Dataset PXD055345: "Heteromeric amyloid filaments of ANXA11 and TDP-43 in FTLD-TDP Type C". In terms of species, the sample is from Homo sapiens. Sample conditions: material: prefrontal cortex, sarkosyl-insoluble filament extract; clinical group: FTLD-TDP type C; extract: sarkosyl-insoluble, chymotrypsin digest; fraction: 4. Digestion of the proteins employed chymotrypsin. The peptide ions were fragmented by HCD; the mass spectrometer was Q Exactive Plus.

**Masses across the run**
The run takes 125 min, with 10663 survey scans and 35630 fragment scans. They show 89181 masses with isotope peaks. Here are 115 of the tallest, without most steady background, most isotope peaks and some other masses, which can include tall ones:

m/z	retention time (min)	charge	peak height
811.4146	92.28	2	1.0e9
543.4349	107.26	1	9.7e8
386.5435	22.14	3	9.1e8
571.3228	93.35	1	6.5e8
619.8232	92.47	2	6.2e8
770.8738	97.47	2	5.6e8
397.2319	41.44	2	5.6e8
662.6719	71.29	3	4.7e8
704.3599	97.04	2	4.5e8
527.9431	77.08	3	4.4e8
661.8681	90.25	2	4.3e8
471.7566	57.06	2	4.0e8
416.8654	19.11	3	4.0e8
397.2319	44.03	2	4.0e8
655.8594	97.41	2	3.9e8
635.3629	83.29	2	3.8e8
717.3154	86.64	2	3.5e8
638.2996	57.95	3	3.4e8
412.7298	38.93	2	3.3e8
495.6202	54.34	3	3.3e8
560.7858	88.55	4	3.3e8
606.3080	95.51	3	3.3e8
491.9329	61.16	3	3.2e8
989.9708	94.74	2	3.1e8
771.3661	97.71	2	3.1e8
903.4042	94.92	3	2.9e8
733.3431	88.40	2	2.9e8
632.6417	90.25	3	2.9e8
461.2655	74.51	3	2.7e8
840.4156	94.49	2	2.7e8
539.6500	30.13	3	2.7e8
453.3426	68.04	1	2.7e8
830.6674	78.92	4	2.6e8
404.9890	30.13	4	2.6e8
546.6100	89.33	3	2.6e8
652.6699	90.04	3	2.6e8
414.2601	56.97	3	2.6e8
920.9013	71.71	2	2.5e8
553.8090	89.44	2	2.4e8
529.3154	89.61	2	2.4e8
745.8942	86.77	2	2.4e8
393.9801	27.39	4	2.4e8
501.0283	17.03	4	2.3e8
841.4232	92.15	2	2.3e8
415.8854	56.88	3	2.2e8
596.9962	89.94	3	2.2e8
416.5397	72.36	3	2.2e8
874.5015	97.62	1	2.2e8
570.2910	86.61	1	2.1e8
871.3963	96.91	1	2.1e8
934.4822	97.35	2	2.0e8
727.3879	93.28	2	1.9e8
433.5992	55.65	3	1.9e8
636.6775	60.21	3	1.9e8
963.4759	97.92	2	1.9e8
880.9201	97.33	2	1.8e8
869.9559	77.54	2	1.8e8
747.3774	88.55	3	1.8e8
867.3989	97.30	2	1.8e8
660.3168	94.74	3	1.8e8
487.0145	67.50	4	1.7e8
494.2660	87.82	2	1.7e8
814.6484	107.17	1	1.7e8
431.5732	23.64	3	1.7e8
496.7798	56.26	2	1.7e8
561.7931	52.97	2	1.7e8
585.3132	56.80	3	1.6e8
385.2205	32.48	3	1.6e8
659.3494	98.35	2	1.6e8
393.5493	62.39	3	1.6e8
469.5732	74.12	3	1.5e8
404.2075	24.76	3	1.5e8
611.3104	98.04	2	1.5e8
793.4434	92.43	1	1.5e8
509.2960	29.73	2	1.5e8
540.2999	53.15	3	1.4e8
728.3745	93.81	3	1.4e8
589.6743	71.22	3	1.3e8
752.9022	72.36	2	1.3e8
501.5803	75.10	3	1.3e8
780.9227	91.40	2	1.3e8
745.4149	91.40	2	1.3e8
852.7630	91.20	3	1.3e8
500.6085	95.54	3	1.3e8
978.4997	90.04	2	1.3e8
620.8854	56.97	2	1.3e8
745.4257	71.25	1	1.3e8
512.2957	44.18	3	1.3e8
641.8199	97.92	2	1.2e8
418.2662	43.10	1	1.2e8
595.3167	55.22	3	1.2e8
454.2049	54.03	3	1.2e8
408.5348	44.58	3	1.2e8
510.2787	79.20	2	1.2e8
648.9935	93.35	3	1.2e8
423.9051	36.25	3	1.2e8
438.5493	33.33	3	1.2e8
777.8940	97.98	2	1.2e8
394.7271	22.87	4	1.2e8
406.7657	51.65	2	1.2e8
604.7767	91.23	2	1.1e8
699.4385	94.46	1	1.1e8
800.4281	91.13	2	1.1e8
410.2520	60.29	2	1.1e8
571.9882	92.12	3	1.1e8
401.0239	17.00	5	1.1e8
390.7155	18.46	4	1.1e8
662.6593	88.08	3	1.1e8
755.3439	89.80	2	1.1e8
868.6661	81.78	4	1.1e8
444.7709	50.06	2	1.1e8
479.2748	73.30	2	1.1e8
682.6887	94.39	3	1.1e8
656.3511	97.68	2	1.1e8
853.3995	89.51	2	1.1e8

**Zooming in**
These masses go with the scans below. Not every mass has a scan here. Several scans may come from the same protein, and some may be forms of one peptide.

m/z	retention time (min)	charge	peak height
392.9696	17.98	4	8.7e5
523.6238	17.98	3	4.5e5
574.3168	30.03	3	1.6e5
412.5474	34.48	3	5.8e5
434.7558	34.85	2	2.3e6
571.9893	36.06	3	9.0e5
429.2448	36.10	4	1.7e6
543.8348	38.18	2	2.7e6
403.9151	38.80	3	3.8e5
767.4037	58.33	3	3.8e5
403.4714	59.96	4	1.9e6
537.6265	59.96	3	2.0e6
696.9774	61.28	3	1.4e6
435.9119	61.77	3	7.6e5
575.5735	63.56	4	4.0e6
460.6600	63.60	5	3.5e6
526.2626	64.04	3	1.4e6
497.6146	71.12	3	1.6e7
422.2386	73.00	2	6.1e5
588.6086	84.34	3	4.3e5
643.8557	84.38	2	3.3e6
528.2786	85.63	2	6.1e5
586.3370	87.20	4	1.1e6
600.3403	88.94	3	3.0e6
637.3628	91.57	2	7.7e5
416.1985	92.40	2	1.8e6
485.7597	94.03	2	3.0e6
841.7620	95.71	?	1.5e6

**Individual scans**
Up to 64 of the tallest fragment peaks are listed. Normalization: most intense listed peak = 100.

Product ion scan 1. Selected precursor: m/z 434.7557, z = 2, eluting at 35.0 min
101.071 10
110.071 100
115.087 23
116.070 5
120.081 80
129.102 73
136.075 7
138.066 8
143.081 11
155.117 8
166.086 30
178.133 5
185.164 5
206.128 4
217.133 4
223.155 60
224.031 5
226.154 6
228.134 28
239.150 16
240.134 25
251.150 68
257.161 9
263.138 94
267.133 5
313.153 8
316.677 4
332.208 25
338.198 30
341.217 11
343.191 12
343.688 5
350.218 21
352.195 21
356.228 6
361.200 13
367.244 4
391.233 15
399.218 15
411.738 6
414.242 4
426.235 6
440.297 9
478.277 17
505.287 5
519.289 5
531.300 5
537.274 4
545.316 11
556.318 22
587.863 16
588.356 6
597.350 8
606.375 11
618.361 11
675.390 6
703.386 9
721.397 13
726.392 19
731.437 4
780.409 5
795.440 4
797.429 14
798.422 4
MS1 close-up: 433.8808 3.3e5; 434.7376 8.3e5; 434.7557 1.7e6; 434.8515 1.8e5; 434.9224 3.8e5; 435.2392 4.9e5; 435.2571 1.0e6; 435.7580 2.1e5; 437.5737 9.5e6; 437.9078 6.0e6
Proposed sequence: HLVQKPF - confident, 99%
Fragment matches: 101.07 = Q immonium; 110.07 = H immonium; 120.08 = F immonium; 166.09 = y1; 223.16 = a2; 226.15 = int(KP); 228.13 = int(VQ); 251.15 = b2; 257.16 = int(QK); 263.14 = y2; 332.21 = b3-H2O; 341.22 = int(LVQ); 350.22 = b3; 356.23 = int(VQK); 391.23 = y3; 478.28 = b4; 519.29 = y4; 588.36 = b5-H2O; 606.38 = b5; 618.36 = y5; 731.44 = y6

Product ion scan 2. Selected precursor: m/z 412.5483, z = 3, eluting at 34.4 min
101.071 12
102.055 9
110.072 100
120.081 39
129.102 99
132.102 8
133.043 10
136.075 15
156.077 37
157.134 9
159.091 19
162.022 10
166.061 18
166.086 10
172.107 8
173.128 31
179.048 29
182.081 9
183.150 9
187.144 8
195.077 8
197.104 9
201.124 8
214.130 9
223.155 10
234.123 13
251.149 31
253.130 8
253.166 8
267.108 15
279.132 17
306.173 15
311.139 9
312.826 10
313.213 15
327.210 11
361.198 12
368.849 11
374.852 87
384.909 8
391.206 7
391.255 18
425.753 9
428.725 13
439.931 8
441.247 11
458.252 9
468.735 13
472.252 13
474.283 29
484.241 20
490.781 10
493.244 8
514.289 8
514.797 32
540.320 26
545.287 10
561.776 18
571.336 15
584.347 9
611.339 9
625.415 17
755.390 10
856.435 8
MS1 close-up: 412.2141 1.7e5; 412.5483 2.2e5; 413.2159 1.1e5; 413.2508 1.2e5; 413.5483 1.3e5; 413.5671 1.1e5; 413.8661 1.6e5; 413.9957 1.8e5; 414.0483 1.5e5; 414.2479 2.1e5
Proposed sequence: LHETGSHIRW - confident, 99%
Fragment matches: 102.06 = E immonium; 110.07 = H immonium; 159.09 = W immonium; 223.16 = a2; 251.15 = b2; 306.17 = y4²⁺; 361.20 = y2; 374.85 = y9³⁺; 428.73 = y7²⁺; 474.28 = y3; 484.24 = y8-H2O²⁺; 493.24 = y8²⁺; 561.78 = y9²⁺; 611.34 = y4; 755.39 = y6; 856.44 = y7

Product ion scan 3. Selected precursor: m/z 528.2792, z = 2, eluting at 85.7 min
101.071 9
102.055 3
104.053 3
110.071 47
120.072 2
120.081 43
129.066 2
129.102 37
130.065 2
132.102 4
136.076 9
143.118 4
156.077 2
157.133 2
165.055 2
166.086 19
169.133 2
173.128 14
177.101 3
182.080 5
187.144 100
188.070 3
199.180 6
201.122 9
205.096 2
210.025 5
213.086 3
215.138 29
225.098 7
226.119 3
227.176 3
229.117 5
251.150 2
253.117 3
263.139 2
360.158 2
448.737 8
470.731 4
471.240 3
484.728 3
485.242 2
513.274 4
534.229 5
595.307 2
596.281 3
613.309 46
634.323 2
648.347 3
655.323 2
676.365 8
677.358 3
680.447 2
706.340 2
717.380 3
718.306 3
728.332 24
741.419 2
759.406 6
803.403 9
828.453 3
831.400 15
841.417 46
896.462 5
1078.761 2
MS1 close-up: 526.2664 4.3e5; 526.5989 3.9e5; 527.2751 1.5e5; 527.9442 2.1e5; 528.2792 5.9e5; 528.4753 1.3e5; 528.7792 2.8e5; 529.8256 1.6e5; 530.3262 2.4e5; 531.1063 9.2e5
Proposed sequence: TLLDQRYF - confident, 99%
Fragment matches: 101.07 = Q immonium; 120.08 = F immonium; 136.08 = Y immonium; 166.09 = y1; 187.14 = a2; 199.18 = int(LL-CO); 201.12 = int(LD-CO); 215.14 = b2; 227.18 = int(LL); 229.12 = int(LD); 513.27 = int(LDQR); 596.28 = y4-NH3; 613.31 = y4; 728.33 = y5; 841.42 = y6

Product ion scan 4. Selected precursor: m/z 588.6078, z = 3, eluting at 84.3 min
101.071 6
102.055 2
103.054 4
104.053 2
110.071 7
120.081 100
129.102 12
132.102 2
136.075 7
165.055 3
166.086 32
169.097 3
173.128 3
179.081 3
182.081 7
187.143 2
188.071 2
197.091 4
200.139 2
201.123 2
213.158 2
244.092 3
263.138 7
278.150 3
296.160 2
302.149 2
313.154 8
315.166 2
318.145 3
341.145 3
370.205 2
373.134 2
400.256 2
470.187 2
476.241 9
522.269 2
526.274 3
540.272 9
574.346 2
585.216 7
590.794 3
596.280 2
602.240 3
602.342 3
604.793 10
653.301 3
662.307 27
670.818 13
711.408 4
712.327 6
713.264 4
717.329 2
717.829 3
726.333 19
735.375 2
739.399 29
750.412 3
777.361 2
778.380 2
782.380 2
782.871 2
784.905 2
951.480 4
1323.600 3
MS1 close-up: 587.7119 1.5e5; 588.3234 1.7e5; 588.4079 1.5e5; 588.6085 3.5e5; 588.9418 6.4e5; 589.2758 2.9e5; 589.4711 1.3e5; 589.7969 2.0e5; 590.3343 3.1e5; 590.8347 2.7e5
Proposed sequence: ARLNFHPDQEDQFF - confident, 99%
Fragment matches: 101.07 = Q immonium; 102.06 = E immonium; 110.07 = H immonium; 120.08 = F immonium; 166.09 = y1; 244.09 = int(DQ); 313.15 = y2; 341.15 = int(PDQ); 370.21 = b6²⁺; 373.13 = int(DQE); 470.19 = int(PDQE); 476.24 = b8²⁺; 540.27 = b9²⁺; 574.35 = a5; 585.22 = int(PDQED); 596.28 = b10-NH3²⁺; 602.34 = b5; 604.79 = b10²⁺; 653.30 = b11-H2O²⁺; 662.31 = b11²⁺; 711.41 = a6; 717.33 = b12-H2O²⁺; 717.83 = b12-NH3²⁺; 726.33 = b12²⁺; 739.40 = b6; 951.48 = b8; 1323.60 = b11

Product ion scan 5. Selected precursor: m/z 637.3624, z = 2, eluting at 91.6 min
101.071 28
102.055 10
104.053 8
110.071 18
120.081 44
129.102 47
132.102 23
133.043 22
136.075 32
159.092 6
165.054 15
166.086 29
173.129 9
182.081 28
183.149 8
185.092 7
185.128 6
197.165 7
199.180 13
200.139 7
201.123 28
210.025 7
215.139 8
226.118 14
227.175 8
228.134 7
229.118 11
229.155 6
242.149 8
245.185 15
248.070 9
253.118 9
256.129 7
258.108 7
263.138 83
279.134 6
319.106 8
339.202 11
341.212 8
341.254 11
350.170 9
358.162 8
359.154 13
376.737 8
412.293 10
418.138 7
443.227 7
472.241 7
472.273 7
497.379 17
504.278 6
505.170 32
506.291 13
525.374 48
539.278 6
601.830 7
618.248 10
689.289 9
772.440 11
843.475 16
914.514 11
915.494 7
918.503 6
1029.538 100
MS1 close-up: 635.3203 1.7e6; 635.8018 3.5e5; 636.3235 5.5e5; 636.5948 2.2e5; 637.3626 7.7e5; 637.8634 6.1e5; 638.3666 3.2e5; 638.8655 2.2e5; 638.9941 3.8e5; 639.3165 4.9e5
Proposed sequence: KIVAISC(+57.02)AADIL - confident, 99%
Fragment matches: 132.10 = y1; 133.04 = C(cam) immonium; 227.18 = y2-H2O; 245.19 = y2; 258.11 = int(AAD); 319.11 = int(SC(+57.02)A); 341.25 = b3; 412.29 = b4; 418.14 = int(C(+57.02)AAD); 497.38 = a5; 525.37 = b5; 772.44 = b7; 843.48 = b8; 914.51 = b9; 1029.54 = b10

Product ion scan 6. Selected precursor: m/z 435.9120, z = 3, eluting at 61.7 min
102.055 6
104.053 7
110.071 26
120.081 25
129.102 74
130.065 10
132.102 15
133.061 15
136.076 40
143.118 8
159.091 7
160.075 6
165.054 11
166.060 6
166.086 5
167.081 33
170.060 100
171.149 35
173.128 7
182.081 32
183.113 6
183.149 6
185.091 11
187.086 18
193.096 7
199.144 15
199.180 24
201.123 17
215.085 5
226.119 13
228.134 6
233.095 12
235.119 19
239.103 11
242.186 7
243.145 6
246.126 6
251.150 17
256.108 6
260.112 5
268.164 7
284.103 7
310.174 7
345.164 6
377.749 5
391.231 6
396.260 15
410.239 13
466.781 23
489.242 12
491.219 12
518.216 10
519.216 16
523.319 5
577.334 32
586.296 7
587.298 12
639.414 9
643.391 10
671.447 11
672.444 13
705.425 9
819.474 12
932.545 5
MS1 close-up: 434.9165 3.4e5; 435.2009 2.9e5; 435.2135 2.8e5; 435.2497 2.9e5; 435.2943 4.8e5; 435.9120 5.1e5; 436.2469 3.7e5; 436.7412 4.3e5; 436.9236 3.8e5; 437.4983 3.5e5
Proposed sequence: EMILNKPGLKY - confident, 99%
Fragment matches: 102.06 = a1; 104.05 = M immonium; 136.08 = Y immonium; 182.08 = y1; 233.10 = a2; 268.16 = int(PGL); 310.17 = y2; 396.26 = int(KPGL); 410.24 = y7²⁺; 466.78 = y8²⁺; 523.32 = y9²⁺; 577.33 = y5; 705.43 = y6; 819.47 = y7; 932.55 = y8

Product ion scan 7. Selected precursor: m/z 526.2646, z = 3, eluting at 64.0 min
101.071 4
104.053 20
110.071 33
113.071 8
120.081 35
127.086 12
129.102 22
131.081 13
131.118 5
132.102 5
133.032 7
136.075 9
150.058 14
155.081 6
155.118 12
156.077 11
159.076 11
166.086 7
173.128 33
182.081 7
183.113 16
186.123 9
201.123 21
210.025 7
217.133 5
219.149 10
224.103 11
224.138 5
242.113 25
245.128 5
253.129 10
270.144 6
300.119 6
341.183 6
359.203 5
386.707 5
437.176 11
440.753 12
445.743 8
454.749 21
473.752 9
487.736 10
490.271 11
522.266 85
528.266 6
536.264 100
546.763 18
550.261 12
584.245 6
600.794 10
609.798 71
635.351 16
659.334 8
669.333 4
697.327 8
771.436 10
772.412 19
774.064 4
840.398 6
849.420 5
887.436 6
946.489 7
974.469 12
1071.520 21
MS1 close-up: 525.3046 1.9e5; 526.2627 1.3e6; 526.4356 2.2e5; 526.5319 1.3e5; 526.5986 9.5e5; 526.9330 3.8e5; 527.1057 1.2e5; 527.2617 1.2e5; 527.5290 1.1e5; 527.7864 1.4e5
Proposed sequence: ASTVFPSDHIPSRY - confident, 99%
Fragment matches: 110.07 = H immonium; 120.08 = F immonium; 131.08 = a2; 136.08 = Y immonium; 159.08 = b2; 173.13 = int(TV-CO); 182.08 = y1; 183.11 = int(TV-H2O); 201.12 = int(TV); 217.13 = int(FP-CO); 242.11 = b3-H2O; 245.13 = int(FP); 300.12 = int(PSD); 341.18 = b4-H2O; 386.71 = y6²⁺; 437.18 = int(PSDH); 487.74 = y8²⁺; 522.27 = y4; 528.27 = b10²⁺; 536.26 = y9²⁺; 550.26 = int(PSDHI); 600.79 = y10-H2O²⁺; 609.80 = y10²⁺; 635.35 = y5; 659.33 = y11²⁺; 772.41 = y6; 887.44 = y7; 974.47 = y8; 1071.52 = y9

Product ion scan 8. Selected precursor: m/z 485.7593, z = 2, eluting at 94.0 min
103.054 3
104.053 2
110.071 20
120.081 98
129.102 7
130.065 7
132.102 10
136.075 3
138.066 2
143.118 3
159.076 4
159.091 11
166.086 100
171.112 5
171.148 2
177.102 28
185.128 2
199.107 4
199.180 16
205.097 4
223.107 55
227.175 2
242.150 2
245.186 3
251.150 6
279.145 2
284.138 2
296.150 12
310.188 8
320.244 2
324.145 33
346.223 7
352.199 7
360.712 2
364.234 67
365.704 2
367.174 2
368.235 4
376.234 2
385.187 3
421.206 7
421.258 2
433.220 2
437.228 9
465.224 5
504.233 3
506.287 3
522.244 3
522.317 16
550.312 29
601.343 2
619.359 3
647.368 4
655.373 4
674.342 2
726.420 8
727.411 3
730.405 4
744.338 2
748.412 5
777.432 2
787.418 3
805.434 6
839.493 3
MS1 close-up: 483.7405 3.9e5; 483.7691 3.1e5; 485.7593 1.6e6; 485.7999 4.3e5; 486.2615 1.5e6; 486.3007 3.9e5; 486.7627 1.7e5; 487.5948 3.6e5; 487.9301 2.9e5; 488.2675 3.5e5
Proposed sequence: LIHWPTGF - confident, 99%
Fragment matches: 110.07 = H immonium; 120.08 = F immonium; 159.08 = int(TG); 159.09 = W immonium; 166.09 = y1; 171.11 = int(PT-CO); 199.11 = int(PT); 199.18 = a2; 205.10 = y2-H2O; 223.11 = y2; 227.18 = b2; 251.15 = int(IH); 284.14 = int(WP); 296.15 = int(HW-CO); 324.15 = int(HW); 346.22 = b3-H2O; 364.23 = b3; 365.70 = b6-H2O²⁺; 367.17 = int(WPT-H2O); 385.19 = int(WPT); 421.21 = y4; 437.23 = int(IHW); 522.24 = int(HWPT); 522.32 = a4; 550.31 = b4; 647.37 = b5; 730.41 = b6-H2O; 744.34 = y6; 748.41 = b6; 787.42 = b7-H2O; 805.43 = b7

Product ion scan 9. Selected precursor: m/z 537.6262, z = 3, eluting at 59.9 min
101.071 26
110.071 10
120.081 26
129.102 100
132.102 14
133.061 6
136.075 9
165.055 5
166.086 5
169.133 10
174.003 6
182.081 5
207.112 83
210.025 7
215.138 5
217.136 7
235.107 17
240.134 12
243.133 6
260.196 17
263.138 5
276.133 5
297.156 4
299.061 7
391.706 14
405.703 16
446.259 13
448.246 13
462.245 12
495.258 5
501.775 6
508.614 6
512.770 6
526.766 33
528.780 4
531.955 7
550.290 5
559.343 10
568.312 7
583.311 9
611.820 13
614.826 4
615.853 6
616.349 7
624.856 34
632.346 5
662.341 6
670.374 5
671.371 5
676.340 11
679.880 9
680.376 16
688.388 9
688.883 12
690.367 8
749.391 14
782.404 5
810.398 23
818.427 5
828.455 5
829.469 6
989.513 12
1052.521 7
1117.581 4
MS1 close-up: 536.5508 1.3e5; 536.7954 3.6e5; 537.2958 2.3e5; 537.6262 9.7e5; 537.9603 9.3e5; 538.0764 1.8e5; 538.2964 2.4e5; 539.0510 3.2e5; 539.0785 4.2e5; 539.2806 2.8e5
Proposed sequence: SFQPRGHLEIGEKL - confident, 99%
Fragment matches: 101.07 = Q immonium; 110.07 = H immonium; 120.08 = F immonium; 132.10 = y1; 207.11 = a2; 215.14 = int(LE-CO); 235.11 = b2; 243.13 = int(LE); 260.20 = y2; 276.13 = int(FQ); 405.70 = b7²⁺; 446.26 = y4; 462.25 = b8²⁺; 508.61 = y13³⁺; 526.77 = b9²⁺; 531.96 = prec-NH3³⁺; 559.34 = y5; 583.31 = b10²⁺; 611.82 = b11²⁺; 615.85 = y11-H2O²⁺; 616.35 = y11-H2O²⁺ 13C; 624.86 = y11²⁺; 670.37 = y6-H2O; 676.34 = b12²⁺; 679.88 = y12-H2O²⁺; 680.38 = y12-NH3²⁺; 688.39 = y6; 688.88 = y12²⁺; 690.37 = int(PRGHLE); 782.40 = a7; 810.40 = b7; 1052.52 = b9

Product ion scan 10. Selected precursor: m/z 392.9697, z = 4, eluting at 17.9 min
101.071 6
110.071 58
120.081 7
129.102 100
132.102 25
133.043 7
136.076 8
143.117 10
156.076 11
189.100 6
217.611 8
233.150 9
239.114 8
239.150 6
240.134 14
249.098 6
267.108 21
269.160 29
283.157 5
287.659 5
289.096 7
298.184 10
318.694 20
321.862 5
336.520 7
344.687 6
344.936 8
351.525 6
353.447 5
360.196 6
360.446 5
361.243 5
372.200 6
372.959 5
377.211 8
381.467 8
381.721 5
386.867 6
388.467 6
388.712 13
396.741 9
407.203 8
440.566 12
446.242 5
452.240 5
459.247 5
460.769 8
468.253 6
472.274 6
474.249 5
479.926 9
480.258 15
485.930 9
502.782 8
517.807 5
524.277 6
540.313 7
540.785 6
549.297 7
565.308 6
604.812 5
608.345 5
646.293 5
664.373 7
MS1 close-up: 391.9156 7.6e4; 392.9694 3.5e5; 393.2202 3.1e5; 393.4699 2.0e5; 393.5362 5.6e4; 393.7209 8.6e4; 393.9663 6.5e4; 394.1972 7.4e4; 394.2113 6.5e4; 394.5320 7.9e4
Proposed sequence: HEKGLVKGAC(+57.02)QKTL - confident, 99%
Fragment matches: 101.07 = Q immonium; 110.07 = H immonium; 132.10 = y1; 133.04 = C(cam) immonium; 189.10 = b3-H2O²⁺; 217.61 = b4-H2O²⁺; 233.15 = y2; 239.11 = a2; 249.10 = b2-H2O; 267.11 = b2; 283.16 = b5²⁺; 289.10 = int(GAC(+57.02)); 361.24 = y3; 388.47 = prec-H2O⁴⁺; 388.71 = prec-NH3⁴⁺; 396.74 = b7²⁺; 446.24 = b12³⁺; 460.77 = b9²⁺; 472.27 = y4-NH3; 479.93 = b13³⁺; 480.26 = b13³⁺ 13C; 502.78 = y9²⁺; 540.79 = b10²⁺; 565.31 = b5; 604.81 = b11²⁺; 664.37 = b6

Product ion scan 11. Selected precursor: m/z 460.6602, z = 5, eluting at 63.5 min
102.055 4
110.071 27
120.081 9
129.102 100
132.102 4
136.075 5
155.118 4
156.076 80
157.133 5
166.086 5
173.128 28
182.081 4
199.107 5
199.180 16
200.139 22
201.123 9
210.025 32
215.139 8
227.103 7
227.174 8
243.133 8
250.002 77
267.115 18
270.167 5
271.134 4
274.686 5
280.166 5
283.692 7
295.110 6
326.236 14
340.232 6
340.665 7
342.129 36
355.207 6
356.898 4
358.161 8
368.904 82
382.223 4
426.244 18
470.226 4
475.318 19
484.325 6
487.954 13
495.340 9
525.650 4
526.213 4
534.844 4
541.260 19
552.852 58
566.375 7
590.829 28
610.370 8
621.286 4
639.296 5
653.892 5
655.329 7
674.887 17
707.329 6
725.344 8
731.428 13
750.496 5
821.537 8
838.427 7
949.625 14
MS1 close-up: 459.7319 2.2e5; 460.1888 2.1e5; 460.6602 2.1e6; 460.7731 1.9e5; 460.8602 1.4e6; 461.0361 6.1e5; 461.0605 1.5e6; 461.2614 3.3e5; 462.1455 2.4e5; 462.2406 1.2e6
Proposed sequence: AKPEDPSLLEDPRIKAIAAKH - confident, 99%
Fragment matches: 102.06 = E immonium; 110.07 = H immonium; 156.08 = y1; 173.13 = int(SL-CO); 199.11 = int(PE-CO); 199.18 = int(LL-CO); 200.14 = b2; 201.12 = int(SL); 215.14 = int(LE-CO); 227.10 = int(PE); 227.17 = int(LL); 243.13 = int(LE); 270.17 = y5²⁺; 271.13 = b5²⁺; 280.17 = b3-NH3; 342.13 = int(PED); 355.21 = y3; 358.16 = int(LED); 368.90 = y10³⁺; 426.24 = y4; 470.23 = int(KPED); 487.95 = y13³⁺; 495.34 = int(PRIK); 525.65 = y14³⁺; 526.21 = int(PEDPS); 541.26 = b5; 552.85 = y10²⁺; 566.38 = int(PRIKA); 610.37 = y6; 621.29 = b6-NH3; 639.30 = int(PEDPSL); 655.33 = int(PSLLED); 674.89 = y12²⁺; 707.33 = b7-H2O; 725.34 = b7; 731.43 = y13²⁺; 838.43 = b8

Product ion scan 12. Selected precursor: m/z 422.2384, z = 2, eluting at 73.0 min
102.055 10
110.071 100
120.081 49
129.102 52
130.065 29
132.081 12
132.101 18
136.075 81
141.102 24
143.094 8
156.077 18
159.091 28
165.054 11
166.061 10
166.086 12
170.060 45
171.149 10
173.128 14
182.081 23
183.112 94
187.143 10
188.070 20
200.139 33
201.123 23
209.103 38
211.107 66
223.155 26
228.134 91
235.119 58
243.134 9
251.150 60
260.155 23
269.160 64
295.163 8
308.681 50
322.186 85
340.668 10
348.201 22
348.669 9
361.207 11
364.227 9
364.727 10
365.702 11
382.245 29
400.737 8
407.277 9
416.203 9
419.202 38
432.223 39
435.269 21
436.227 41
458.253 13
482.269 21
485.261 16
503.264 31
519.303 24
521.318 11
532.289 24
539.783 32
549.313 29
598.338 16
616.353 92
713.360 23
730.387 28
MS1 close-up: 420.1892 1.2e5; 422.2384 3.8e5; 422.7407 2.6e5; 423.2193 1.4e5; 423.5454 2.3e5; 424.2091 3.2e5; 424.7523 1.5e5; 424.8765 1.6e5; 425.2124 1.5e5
Proposed sequence: LNLAHIY - fairly confident, 95%
Fragment matches: 110.07 = H immonium; 136.08 = Y immonium; 182.08 = y1; 200.14 = a2; 211.11 = b2-NH3; 228.13 = b2; 295.16 = y2; 308.68 = y5²⁺; 322.19 = int(LAH); 365.70 = y6²⁺; 432.22 = y3; 435.27 = int(LAHI); 436.23 = int(NLAH); 503.26 = y4; 521.32 = a5; 532.29 = b5-NH3; 549.31 = b5; 616.35 = y5; 713.36 = y6-NH3; 730.39 = y6

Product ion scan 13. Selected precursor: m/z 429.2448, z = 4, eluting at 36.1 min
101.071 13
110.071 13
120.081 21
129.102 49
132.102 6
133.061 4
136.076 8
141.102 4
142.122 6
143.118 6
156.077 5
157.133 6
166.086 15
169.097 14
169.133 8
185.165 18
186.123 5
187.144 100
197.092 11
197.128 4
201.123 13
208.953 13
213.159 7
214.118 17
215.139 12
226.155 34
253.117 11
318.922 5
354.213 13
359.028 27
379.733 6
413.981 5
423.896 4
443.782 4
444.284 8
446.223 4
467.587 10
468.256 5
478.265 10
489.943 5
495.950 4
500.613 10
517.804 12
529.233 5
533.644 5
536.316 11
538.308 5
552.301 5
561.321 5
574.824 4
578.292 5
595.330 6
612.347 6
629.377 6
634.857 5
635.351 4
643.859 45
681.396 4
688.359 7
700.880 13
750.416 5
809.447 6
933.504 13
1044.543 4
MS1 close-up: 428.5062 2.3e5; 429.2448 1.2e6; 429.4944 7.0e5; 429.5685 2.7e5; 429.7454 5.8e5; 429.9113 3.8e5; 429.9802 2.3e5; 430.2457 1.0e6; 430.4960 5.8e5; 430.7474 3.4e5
Proposed sequence: TIVNPKQPKETPKSF - confident, 99%
Fragment matches: 101.07 = Q immonium; 120.08 = F immonium; 166.09 = y1; 185.17 = int(IV-CO); 186.12 = int(VN-CO); 187.14 = a2; 197.13 = b2-H2O; 213.16 = int(IV); 214.12 = int(VN); 215.14 = b2; 226.16 = int(PK); 253.12 = y2; 354.21 = int(PKQ); 467.59 = y12³⁺; 468.26 = int(NPKQ); 478.27 = y4; 500.61 = y13³⁺; 538.31 = y14³⁺; 595.33 = y10²⁺; 634.86 = y11-H2O²⁺; 635.35 = y11-NH3²⁺; 643.86 = y11²⁺; 681.40 = int(PKETPK); 700.88 = y12²⁺; 750.42 = y13²⁺; 933.50 = y8; 1044.54 = y9-NH3

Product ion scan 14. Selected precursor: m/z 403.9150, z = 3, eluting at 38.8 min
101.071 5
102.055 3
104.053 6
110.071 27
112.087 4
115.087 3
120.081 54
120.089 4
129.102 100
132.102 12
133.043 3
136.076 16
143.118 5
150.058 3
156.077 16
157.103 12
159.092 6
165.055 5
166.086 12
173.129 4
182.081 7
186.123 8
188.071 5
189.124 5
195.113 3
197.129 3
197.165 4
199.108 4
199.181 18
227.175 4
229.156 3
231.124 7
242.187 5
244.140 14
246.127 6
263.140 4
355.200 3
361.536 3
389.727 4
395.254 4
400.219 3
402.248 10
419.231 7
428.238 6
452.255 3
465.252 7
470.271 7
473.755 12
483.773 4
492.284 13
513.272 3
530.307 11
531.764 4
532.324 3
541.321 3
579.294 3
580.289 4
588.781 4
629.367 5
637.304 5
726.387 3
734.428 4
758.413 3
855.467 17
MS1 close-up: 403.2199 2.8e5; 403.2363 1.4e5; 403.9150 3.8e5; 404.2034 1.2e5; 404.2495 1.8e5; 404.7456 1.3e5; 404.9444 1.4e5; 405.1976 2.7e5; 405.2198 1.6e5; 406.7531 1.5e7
Proposed sequence: LIKPEVQVRQ - confident, 99%
Fragment matches: 101.07 = Q immonium; 102.06 = E immonium; 112.09 = R-NH3 immonium; 199.18 = a2; 227.18 = b2; 402.25 = y3; 419.23 = y7-H2O²⁺; 428.24 = y7²⁺; 483.77 = y8-NH3²⁺; 492.28 = y8²⁺; 513.27 = y4-NH3; 530.31 = y4; 629.37 = y5; 758.41 = y6; 855.47 = y7

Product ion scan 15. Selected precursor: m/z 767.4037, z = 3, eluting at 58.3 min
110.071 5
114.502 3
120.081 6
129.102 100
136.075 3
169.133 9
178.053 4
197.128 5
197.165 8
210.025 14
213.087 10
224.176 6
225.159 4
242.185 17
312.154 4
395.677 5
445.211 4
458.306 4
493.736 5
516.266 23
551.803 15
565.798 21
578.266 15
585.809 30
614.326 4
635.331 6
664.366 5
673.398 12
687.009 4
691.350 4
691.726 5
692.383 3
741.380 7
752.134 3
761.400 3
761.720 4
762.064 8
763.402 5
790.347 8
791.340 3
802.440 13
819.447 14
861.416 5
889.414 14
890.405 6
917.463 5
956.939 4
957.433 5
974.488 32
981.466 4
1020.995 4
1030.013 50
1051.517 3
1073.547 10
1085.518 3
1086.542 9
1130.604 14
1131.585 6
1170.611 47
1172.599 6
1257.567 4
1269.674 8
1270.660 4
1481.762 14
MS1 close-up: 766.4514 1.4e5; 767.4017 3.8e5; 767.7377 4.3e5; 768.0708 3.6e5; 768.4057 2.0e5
Proposed sequence: KLPNQTHPDVPVGDESQARVL - confident, 99%
Fragment matches: 110.07 = H immonium; 169.13 = int(VP-CO); 197.13 = int(VP); 213.09 = int(PD); 224.18 = b2-H2O; 225.16 = b2-NH3; 242.19 = b2; 312.15 = int(PDV); 458.31 = y4; 516.27 = b9²⁺; 565.80 = b10²⁺; 578.27 = int(PNQTH); 585.81 = y11²⁺; 614.33 = b11²⁺; 673.40 = y6; 687.01 = y19³⁺; 741.38 = y14²⁺; 761.40 = prec-H2O³⁺; 761.72 = prec-NH3³⁺; 802.44 = y7; 819.45 = b7; 917.46 = y8; 974.49 = y9; 1021.00 = y19-H2O²⁺; 1030.01 = y19²⁺; 1073.55 = y10; 1086.54 = y20²⁺; 1130.60 = b10; 1170.61 = y11; 1269.67 = y12; 1481.76 = y14

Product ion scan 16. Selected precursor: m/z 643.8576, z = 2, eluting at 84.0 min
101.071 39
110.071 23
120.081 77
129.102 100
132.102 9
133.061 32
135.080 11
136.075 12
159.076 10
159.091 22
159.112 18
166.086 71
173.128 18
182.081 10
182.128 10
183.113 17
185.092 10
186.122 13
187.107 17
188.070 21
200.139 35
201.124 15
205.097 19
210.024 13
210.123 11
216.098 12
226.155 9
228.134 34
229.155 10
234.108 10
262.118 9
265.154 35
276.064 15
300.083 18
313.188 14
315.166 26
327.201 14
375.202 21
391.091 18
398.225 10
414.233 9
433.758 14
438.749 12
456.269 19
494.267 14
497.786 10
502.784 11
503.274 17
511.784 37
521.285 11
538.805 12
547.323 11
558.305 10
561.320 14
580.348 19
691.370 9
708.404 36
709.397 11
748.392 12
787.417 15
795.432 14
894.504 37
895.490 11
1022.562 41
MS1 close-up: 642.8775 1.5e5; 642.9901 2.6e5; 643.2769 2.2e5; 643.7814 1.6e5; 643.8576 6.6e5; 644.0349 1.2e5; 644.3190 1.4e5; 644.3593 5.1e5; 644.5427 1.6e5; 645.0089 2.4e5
Proposed sequence: PSKGPLQSVQVF - confident, 99%
Fragment matches: 101.07 = Q immonium; 120.08 = F immonium; 166.09 = y1; 185.09 = b2; 265.15 = y2; 313.19 = b3; 315.17 = int(QSV); 327.20 = int(VQV); 375.20 = y3-H2O; 398.23 = b8²⁺; 414.23 = int(SVQV); 438.75 = b9-H2O²⁺; 502.78 = b10-H2O²⁺; 503.27 = b10-NH3²⁺; 511.78 = b10²⁺; 561.32 = b11²⁺; 580.35 = b6; 691.37 = b7-NH3; 708.40 = b7; 795.43 = b8; 894.50 = b9; 1022.56 = b10

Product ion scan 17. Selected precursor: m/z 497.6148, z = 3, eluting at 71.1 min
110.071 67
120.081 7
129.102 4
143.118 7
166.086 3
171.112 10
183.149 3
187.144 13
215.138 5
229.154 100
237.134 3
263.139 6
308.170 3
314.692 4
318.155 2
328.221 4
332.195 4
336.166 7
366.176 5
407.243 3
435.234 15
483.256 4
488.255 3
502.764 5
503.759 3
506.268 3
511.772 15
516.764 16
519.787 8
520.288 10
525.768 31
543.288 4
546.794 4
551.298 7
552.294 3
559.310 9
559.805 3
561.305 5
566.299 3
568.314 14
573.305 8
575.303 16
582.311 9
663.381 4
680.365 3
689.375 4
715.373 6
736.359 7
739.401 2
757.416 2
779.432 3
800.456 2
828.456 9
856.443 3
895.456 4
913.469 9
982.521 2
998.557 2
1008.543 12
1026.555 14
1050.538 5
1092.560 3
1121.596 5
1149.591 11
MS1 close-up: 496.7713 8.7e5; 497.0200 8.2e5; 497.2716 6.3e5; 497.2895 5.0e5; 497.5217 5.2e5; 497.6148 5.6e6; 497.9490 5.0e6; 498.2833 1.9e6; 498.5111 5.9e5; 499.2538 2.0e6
Proposed sequence: LGTDRITAPTHVPL - confident, 99%
Fragment matches: 110.07 = H immonium; 143.12 = a2; 171.11 = b2; 187.14 = int(IT-CO); 215.14 = int(IT); 229.15 = y2; 237.13 = int(HV); 263.14 = b5-H2O²⁺; 318.16 = int(PTH-H2O); 328.22 = y3; 332.20 = y6²⁺; 336.17 = int(PTH); 435.23 = int(PTHV); 543.29 = b5; 573.31 = b11-H2O²⁺; 582.31 = b11²⁺; 663.38 = y6; 680.37 = b13²⁺; 689.38 = y13²⁺; 739.40 = b7-H2O; 757.42 = b7; 800.46 = a8; 828.46 = b8; 998.56 = a10; 1008.54 = b10-H2O; 1026.56 = b10

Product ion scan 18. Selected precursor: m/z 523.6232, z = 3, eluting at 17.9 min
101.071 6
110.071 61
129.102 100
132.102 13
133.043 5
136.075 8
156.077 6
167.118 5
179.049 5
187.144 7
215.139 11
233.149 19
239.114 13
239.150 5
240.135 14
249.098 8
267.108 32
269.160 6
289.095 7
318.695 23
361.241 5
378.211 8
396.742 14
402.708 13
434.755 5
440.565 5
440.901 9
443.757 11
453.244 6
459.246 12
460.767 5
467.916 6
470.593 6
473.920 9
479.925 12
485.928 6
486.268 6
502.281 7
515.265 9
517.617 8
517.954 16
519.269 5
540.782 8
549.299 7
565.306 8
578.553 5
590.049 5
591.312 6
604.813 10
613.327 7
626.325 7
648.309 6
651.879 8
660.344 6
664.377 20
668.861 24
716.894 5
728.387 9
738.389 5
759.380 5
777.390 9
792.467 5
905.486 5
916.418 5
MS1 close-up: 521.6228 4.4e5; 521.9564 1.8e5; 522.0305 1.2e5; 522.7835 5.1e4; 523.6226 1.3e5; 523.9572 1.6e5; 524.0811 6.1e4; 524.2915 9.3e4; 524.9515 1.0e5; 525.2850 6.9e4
The same neutral mass as scan 10, at another charge and at about the same time. Recurring here: scan 10's b6, b7²⁺, b9²⁺, b10²⁺, b11²⁺, y1, y2 and y3.
Proposed sequence: HEKGLVKGAC(+57.02)QKTL - confident, 99%
Fragment matches: 101.07 = Q immonium; 110.07 = H immonium; 132.10 = y1; 133.04 = C(cam) immonium; 215.14 = y2-H2O; 233.15 = y2; 239.11 = a2; 249.10 = b2-H2O; 267.11 = b2; 289.10 = int(C(+57.02)Q); 361.24 = y3; 396.74 = b7²⁺; 453.24 = y8²⁺; 460.77 = b9²⁺; 517.62 = prec-H2O³⁺; 517.95 = prec-NH3³⁺; 540.78 = b10²⁺; 565.31 = b5; 604.81 = b11²⁺; 651.88 = y12²⁺; 660.34 = b12-NH3²⁺; 664.38 = b6; 668.86 = b12²⁺; 759.38 = y7-H2O; 777.39 = y7; 792.47 = b7; 905.49 = y8

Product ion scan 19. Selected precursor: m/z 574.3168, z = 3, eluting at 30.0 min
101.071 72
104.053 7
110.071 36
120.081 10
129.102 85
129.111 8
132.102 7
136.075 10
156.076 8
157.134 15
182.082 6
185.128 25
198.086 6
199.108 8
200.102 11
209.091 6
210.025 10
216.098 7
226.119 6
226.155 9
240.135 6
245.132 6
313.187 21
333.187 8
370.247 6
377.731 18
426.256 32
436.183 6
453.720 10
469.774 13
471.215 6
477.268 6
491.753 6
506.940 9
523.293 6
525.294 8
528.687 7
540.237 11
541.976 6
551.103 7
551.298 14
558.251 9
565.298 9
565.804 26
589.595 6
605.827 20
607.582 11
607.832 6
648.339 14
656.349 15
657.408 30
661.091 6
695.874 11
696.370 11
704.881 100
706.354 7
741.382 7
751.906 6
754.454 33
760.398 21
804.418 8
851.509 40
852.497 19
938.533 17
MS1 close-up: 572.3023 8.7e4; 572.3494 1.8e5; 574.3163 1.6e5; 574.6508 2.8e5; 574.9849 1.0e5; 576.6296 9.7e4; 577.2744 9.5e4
Proposed sequence: LAQPTGSQSPPPGSKRL - confident, 99%
Fragment matches: 101.07 = Q immonium; 132.10 = y1; 157.13 = a2; 185.13 = b2; 198.09 = int(SQ-H2O); 199.11 = int(PT); 200.10 = int(AQ); 216.10 = int(SQ); 226.12 = int(QP); 313.19 = b3; 377.73 = y7²⁺; 426.26 = y8²⁺; 469.77 = y9²⁺; 471.22 = int(PTGSQ); 525.29 = y10-NH3²⁺; 558.25 = int(PTGSQS); 605.83 = y12²⁺; 656.35 = y13²⁺; 657.41 = y6; 695.87 = y14-H2O²⁺; 696.37 = y14-NH3²⁺; 704.88 = y14²⁺; 754.45 = y7; 760.40 = y15-NH3²⁺; 804.42 = y16²⁺; 851.51 = y8; 938.53 = y9

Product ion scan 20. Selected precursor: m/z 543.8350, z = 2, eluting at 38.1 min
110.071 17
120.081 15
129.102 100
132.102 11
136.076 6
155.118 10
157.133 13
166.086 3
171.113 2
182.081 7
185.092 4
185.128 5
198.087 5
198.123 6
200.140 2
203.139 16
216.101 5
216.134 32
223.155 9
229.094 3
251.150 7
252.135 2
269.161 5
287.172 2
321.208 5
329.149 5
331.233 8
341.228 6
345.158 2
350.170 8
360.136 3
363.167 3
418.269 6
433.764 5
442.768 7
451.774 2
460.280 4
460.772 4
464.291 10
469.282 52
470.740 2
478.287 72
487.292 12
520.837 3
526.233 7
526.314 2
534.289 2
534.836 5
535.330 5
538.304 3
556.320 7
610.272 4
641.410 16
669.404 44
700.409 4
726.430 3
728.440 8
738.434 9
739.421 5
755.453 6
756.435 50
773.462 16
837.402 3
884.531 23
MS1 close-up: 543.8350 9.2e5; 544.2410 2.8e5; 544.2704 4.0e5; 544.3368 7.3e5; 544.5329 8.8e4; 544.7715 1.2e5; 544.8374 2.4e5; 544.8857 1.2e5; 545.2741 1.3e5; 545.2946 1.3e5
Proposed sequence: AIRQSISKAL - confident, 99%
Fragment matches: 132.10 = y1; 157.13 = a2; 185.13 = b2; 198.12 = int(SK-H2O); 200.14 = int(KA); 203.14 = y2; 216.13 = int(SK); 269.16 = int(SKA-H2O); 287.17 = int(SKA); 331.23 = y3; 341.23 = b3; 418.27 = y4; 433.76 = b8-H2O²⁺; 442.77 = b8²⁺; 451.77 = y8²⁺; 478.29 = b9²⁺; 538.30 = b5-H2O; 556.32 = b5; 641.41 = a6; 669.40 = b6; 728.44 = a7; 756.44 = b7; 884.53 = b8

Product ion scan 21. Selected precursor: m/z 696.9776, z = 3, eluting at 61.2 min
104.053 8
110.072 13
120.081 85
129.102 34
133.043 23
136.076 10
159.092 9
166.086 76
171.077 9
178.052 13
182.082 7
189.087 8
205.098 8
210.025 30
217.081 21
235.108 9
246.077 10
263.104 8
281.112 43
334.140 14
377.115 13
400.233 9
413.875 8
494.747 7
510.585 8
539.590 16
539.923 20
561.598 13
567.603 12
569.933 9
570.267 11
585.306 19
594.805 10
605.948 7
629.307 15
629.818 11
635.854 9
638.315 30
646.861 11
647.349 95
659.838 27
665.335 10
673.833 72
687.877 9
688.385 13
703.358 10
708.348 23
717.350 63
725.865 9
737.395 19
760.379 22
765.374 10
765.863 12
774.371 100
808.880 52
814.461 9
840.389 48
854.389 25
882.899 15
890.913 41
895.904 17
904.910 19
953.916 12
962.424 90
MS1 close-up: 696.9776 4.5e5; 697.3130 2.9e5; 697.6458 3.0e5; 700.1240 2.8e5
Proposed sequence: MPGRGRFGEVTSASNC(+57.02)TDF - confident, 99%
Fragment matches: 104.05 = M immonium; 120.08 = F immonium; 133.04 = C(cam) immonium; 166.09 = y1; 171.08 = int(TS-H2O); 189.09 = int(TS); 205.10 = int(FG); 217.08 = int(TD); 263.10 = y2-H2O; 281.11 = y2; 334.14 = int(FGE); 377.12 = int(C(+57.02)TD); 494.75 = b9²⁺; 594.81 = b11²⁺; 629.31 = b12-H2O²⁺; 638.32 = b12²⁺; 673.83 = b13²⁺; 708.35 = b14-H2O²⁺; 717.35 = b14²⁺; 765.86 = b15-NH3²⁺; 774.37 = b15²⁺; 854.39 = b16²⁺; 895.90 = b17-H2O²⁺; 904.91 = b17²⁺; 953.92 = b18-NH3²⁺; 962.42 = b18²⁺

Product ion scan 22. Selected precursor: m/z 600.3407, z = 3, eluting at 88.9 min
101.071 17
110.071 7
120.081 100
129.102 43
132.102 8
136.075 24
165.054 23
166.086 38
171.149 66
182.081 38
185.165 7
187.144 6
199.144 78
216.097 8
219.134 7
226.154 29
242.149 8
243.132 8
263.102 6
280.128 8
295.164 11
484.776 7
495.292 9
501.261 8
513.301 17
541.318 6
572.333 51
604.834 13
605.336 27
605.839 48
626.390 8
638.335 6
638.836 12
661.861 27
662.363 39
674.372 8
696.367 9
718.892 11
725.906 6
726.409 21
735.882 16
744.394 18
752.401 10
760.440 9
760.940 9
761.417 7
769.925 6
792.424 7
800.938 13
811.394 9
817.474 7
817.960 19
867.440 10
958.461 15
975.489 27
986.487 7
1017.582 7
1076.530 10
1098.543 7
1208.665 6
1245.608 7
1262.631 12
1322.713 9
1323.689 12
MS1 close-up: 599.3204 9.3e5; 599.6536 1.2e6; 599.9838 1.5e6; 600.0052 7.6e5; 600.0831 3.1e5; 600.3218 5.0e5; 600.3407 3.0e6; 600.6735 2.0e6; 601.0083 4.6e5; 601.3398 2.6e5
Proposed sequence: VVIPKSVTPERIAENF - fairly confident, 90%
Fragment matches: 120.08 = F immonium; 166.09 = y1; 171.15 = a2; 199.14 = b2; 263.10 = y2-NH3; 280.13 = y2; 513.30 = int(PKSVT); 696.37 = int(PERIAE); 735.88 = y13-NH3²⁺; 744.39 = y13²⁺; 760.44 = b14²⁺; 760.94 = b14²⁺ 13C; 792.42 = y14-NH3²⁺; 800.94 = y14²⁺; 817.47 = b15²⁺; 958.46 = y8-NH3; 975.49 = y8; 1076.53 = y9; 1245.61 = y11-NH3; 1262.63 = y11

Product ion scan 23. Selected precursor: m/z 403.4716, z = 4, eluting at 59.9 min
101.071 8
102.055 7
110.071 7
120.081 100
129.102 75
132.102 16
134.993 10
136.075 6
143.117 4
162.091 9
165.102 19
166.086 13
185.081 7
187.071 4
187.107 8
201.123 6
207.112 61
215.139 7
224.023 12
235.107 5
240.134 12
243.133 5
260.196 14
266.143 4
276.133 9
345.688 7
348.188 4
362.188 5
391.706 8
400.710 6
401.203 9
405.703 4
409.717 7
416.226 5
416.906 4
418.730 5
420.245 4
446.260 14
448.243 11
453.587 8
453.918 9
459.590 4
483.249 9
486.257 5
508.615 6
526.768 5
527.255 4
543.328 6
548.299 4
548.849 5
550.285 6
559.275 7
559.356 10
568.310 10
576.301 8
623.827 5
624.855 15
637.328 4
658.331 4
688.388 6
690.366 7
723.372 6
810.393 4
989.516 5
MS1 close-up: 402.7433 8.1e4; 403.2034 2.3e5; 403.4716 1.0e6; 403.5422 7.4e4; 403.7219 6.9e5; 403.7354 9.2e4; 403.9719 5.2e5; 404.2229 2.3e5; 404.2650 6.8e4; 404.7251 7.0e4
Same neutral mass as scan 9, at another charge and at about the same time. The peaks in common include that scan's b7²⁺, b9²⁺, y1, y2, y4, y6, y11²⁺ and y13³⁺.
Proposed sequence: SFQPRGHLEIGEKL - confident, 99%
Fragment matches: 101.07 = Q immonium; 102.06 = E immonium; 110.07 = H immonium; 120.08 = F immonium; 132.10 = y1; 207.11 = a2; 235.11 = b2; 260.20 = y2; 405.70 = b7²⁺; 416.91 = y11³⁺; 446.26 = y4; 448.24 = int(PRGH); 459.59 = y12³⁺; 508.62 = y13³⁺; 526.77 = b9²⁺; 624.86 = y11²⁺; 688.39 = y6; 690.37 = int(PRGHLE); 810.39 = b7

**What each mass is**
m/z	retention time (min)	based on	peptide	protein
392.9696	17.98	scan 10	HEKGLVKGAC(+57.02)QKTL	AKR1B1
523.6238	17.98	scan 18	HEKGLVKGAC(+57.02)QKTL	AKR1B1
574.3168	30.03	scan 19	LAQPTGSQSPPPGSKRL	TBRG4
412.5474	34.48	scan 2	LHETGSHIRW	KIF1A
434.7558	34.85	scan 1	HLVQKPF	TBRG4
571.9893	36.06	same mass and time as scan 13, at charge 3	TIVNPKQPKETPKSF	KIF1A
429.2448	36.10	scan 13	TIVNPKQPKETPKSF	KIF1A
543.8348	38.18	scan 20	AIRQSISKAL	RPS16
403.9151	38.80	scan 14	LIKPEVQVRQ	ECPAS
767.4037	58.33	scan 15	KLPNQTHPDVPVGDESQARVL	SARS2
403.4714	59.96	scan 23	SFQPRGHLEIGEKL	SARS2
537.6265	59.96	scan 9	SFQPRGHLEIGEKL	SARS2
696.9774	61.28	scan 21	MPGRGRFGEVTSASNC(+57.02)TDF	SARS2
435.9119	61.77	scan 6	EMILNKPGLKY	AKR1B1 (or a close relative)
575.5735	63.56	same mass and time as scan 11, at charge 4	AKPEDPSLLEDPRIKAIAAKH	AKR1B1
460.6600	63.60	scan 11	AKPEDPSLLEDPRIKAIAAKH	AKR1B1
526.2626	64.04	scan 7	ASTVFPSDHIPSRY	ECPAS
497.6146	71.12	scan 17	LGTDRITAPTHVPL	SARS2
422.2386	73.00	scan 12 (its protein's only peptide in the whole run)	LNLAHIY	CTR9 (rests on one peptide)
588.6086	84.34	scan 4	ARLNFHPDQEDQFF	TBRG4
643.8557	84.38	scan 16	PSKGPLQSVQVF	RPS16
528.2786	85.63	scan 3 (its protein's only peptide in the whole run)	TLLDQRYF	NEIL2 (rests on one peptide)
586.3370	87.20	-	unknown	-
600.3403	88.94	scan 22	VVIPKSVTPERIAENF	AKR1B1
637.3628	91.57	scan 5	KIVAISC(+57.02)AADIL	ECPAS
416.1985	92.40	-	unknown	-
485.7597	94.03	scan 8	LIHWPTGF	AKR1B1
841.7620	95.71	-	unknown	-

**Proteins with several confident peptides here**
- Scans 1, 4 and 19: 3 peptides of FAST kinase domain-containing protein 4 (TBRG4, Q969Z0). These scans cover residues 282-288, 377-390 and 545-561 of its 631 residues.
- Scans 2 and 13: 2 peptides of Kinesin-like protein KIF1A (KIF1A, Q12756). These scans cover residues 36-50 and 1182-1191 of its 1690 residues.
- Scans 5, 7 and 14: 3 peptides of Proteasome adapter and scaffold protein ECM29 (ECPAS, Q5VYK3). These scans cover residues 489-498, 504-517 and 1632-1643 of its 1845 residues.
- Scans 6, 8, 10, 11, 18 and 22: 5 peptides of Aldo-keto reductase family 1 member B1 (AKR1B1, P15121). These scans cover residues 84-97, 109-116, 168-178, 221-241 and 259-274 of its 316 residues. 1 of the peptides could also come from a close relative.
- Scans 9, 15, 17, 21 and 23: 4 peptides of Serine--tRNA ligase, mitochondrial (SARS2, Q9NP81). These scans cover residues 169-189, 199-212, 410-428 and 485-498 of its 518 residues.
- Scans 16 and 20: 2 peptides of Small ribosomal subunit protein uS9 (RPS16, P62249). These scans cover residues 2-13 and 83-92 of its 146 residues.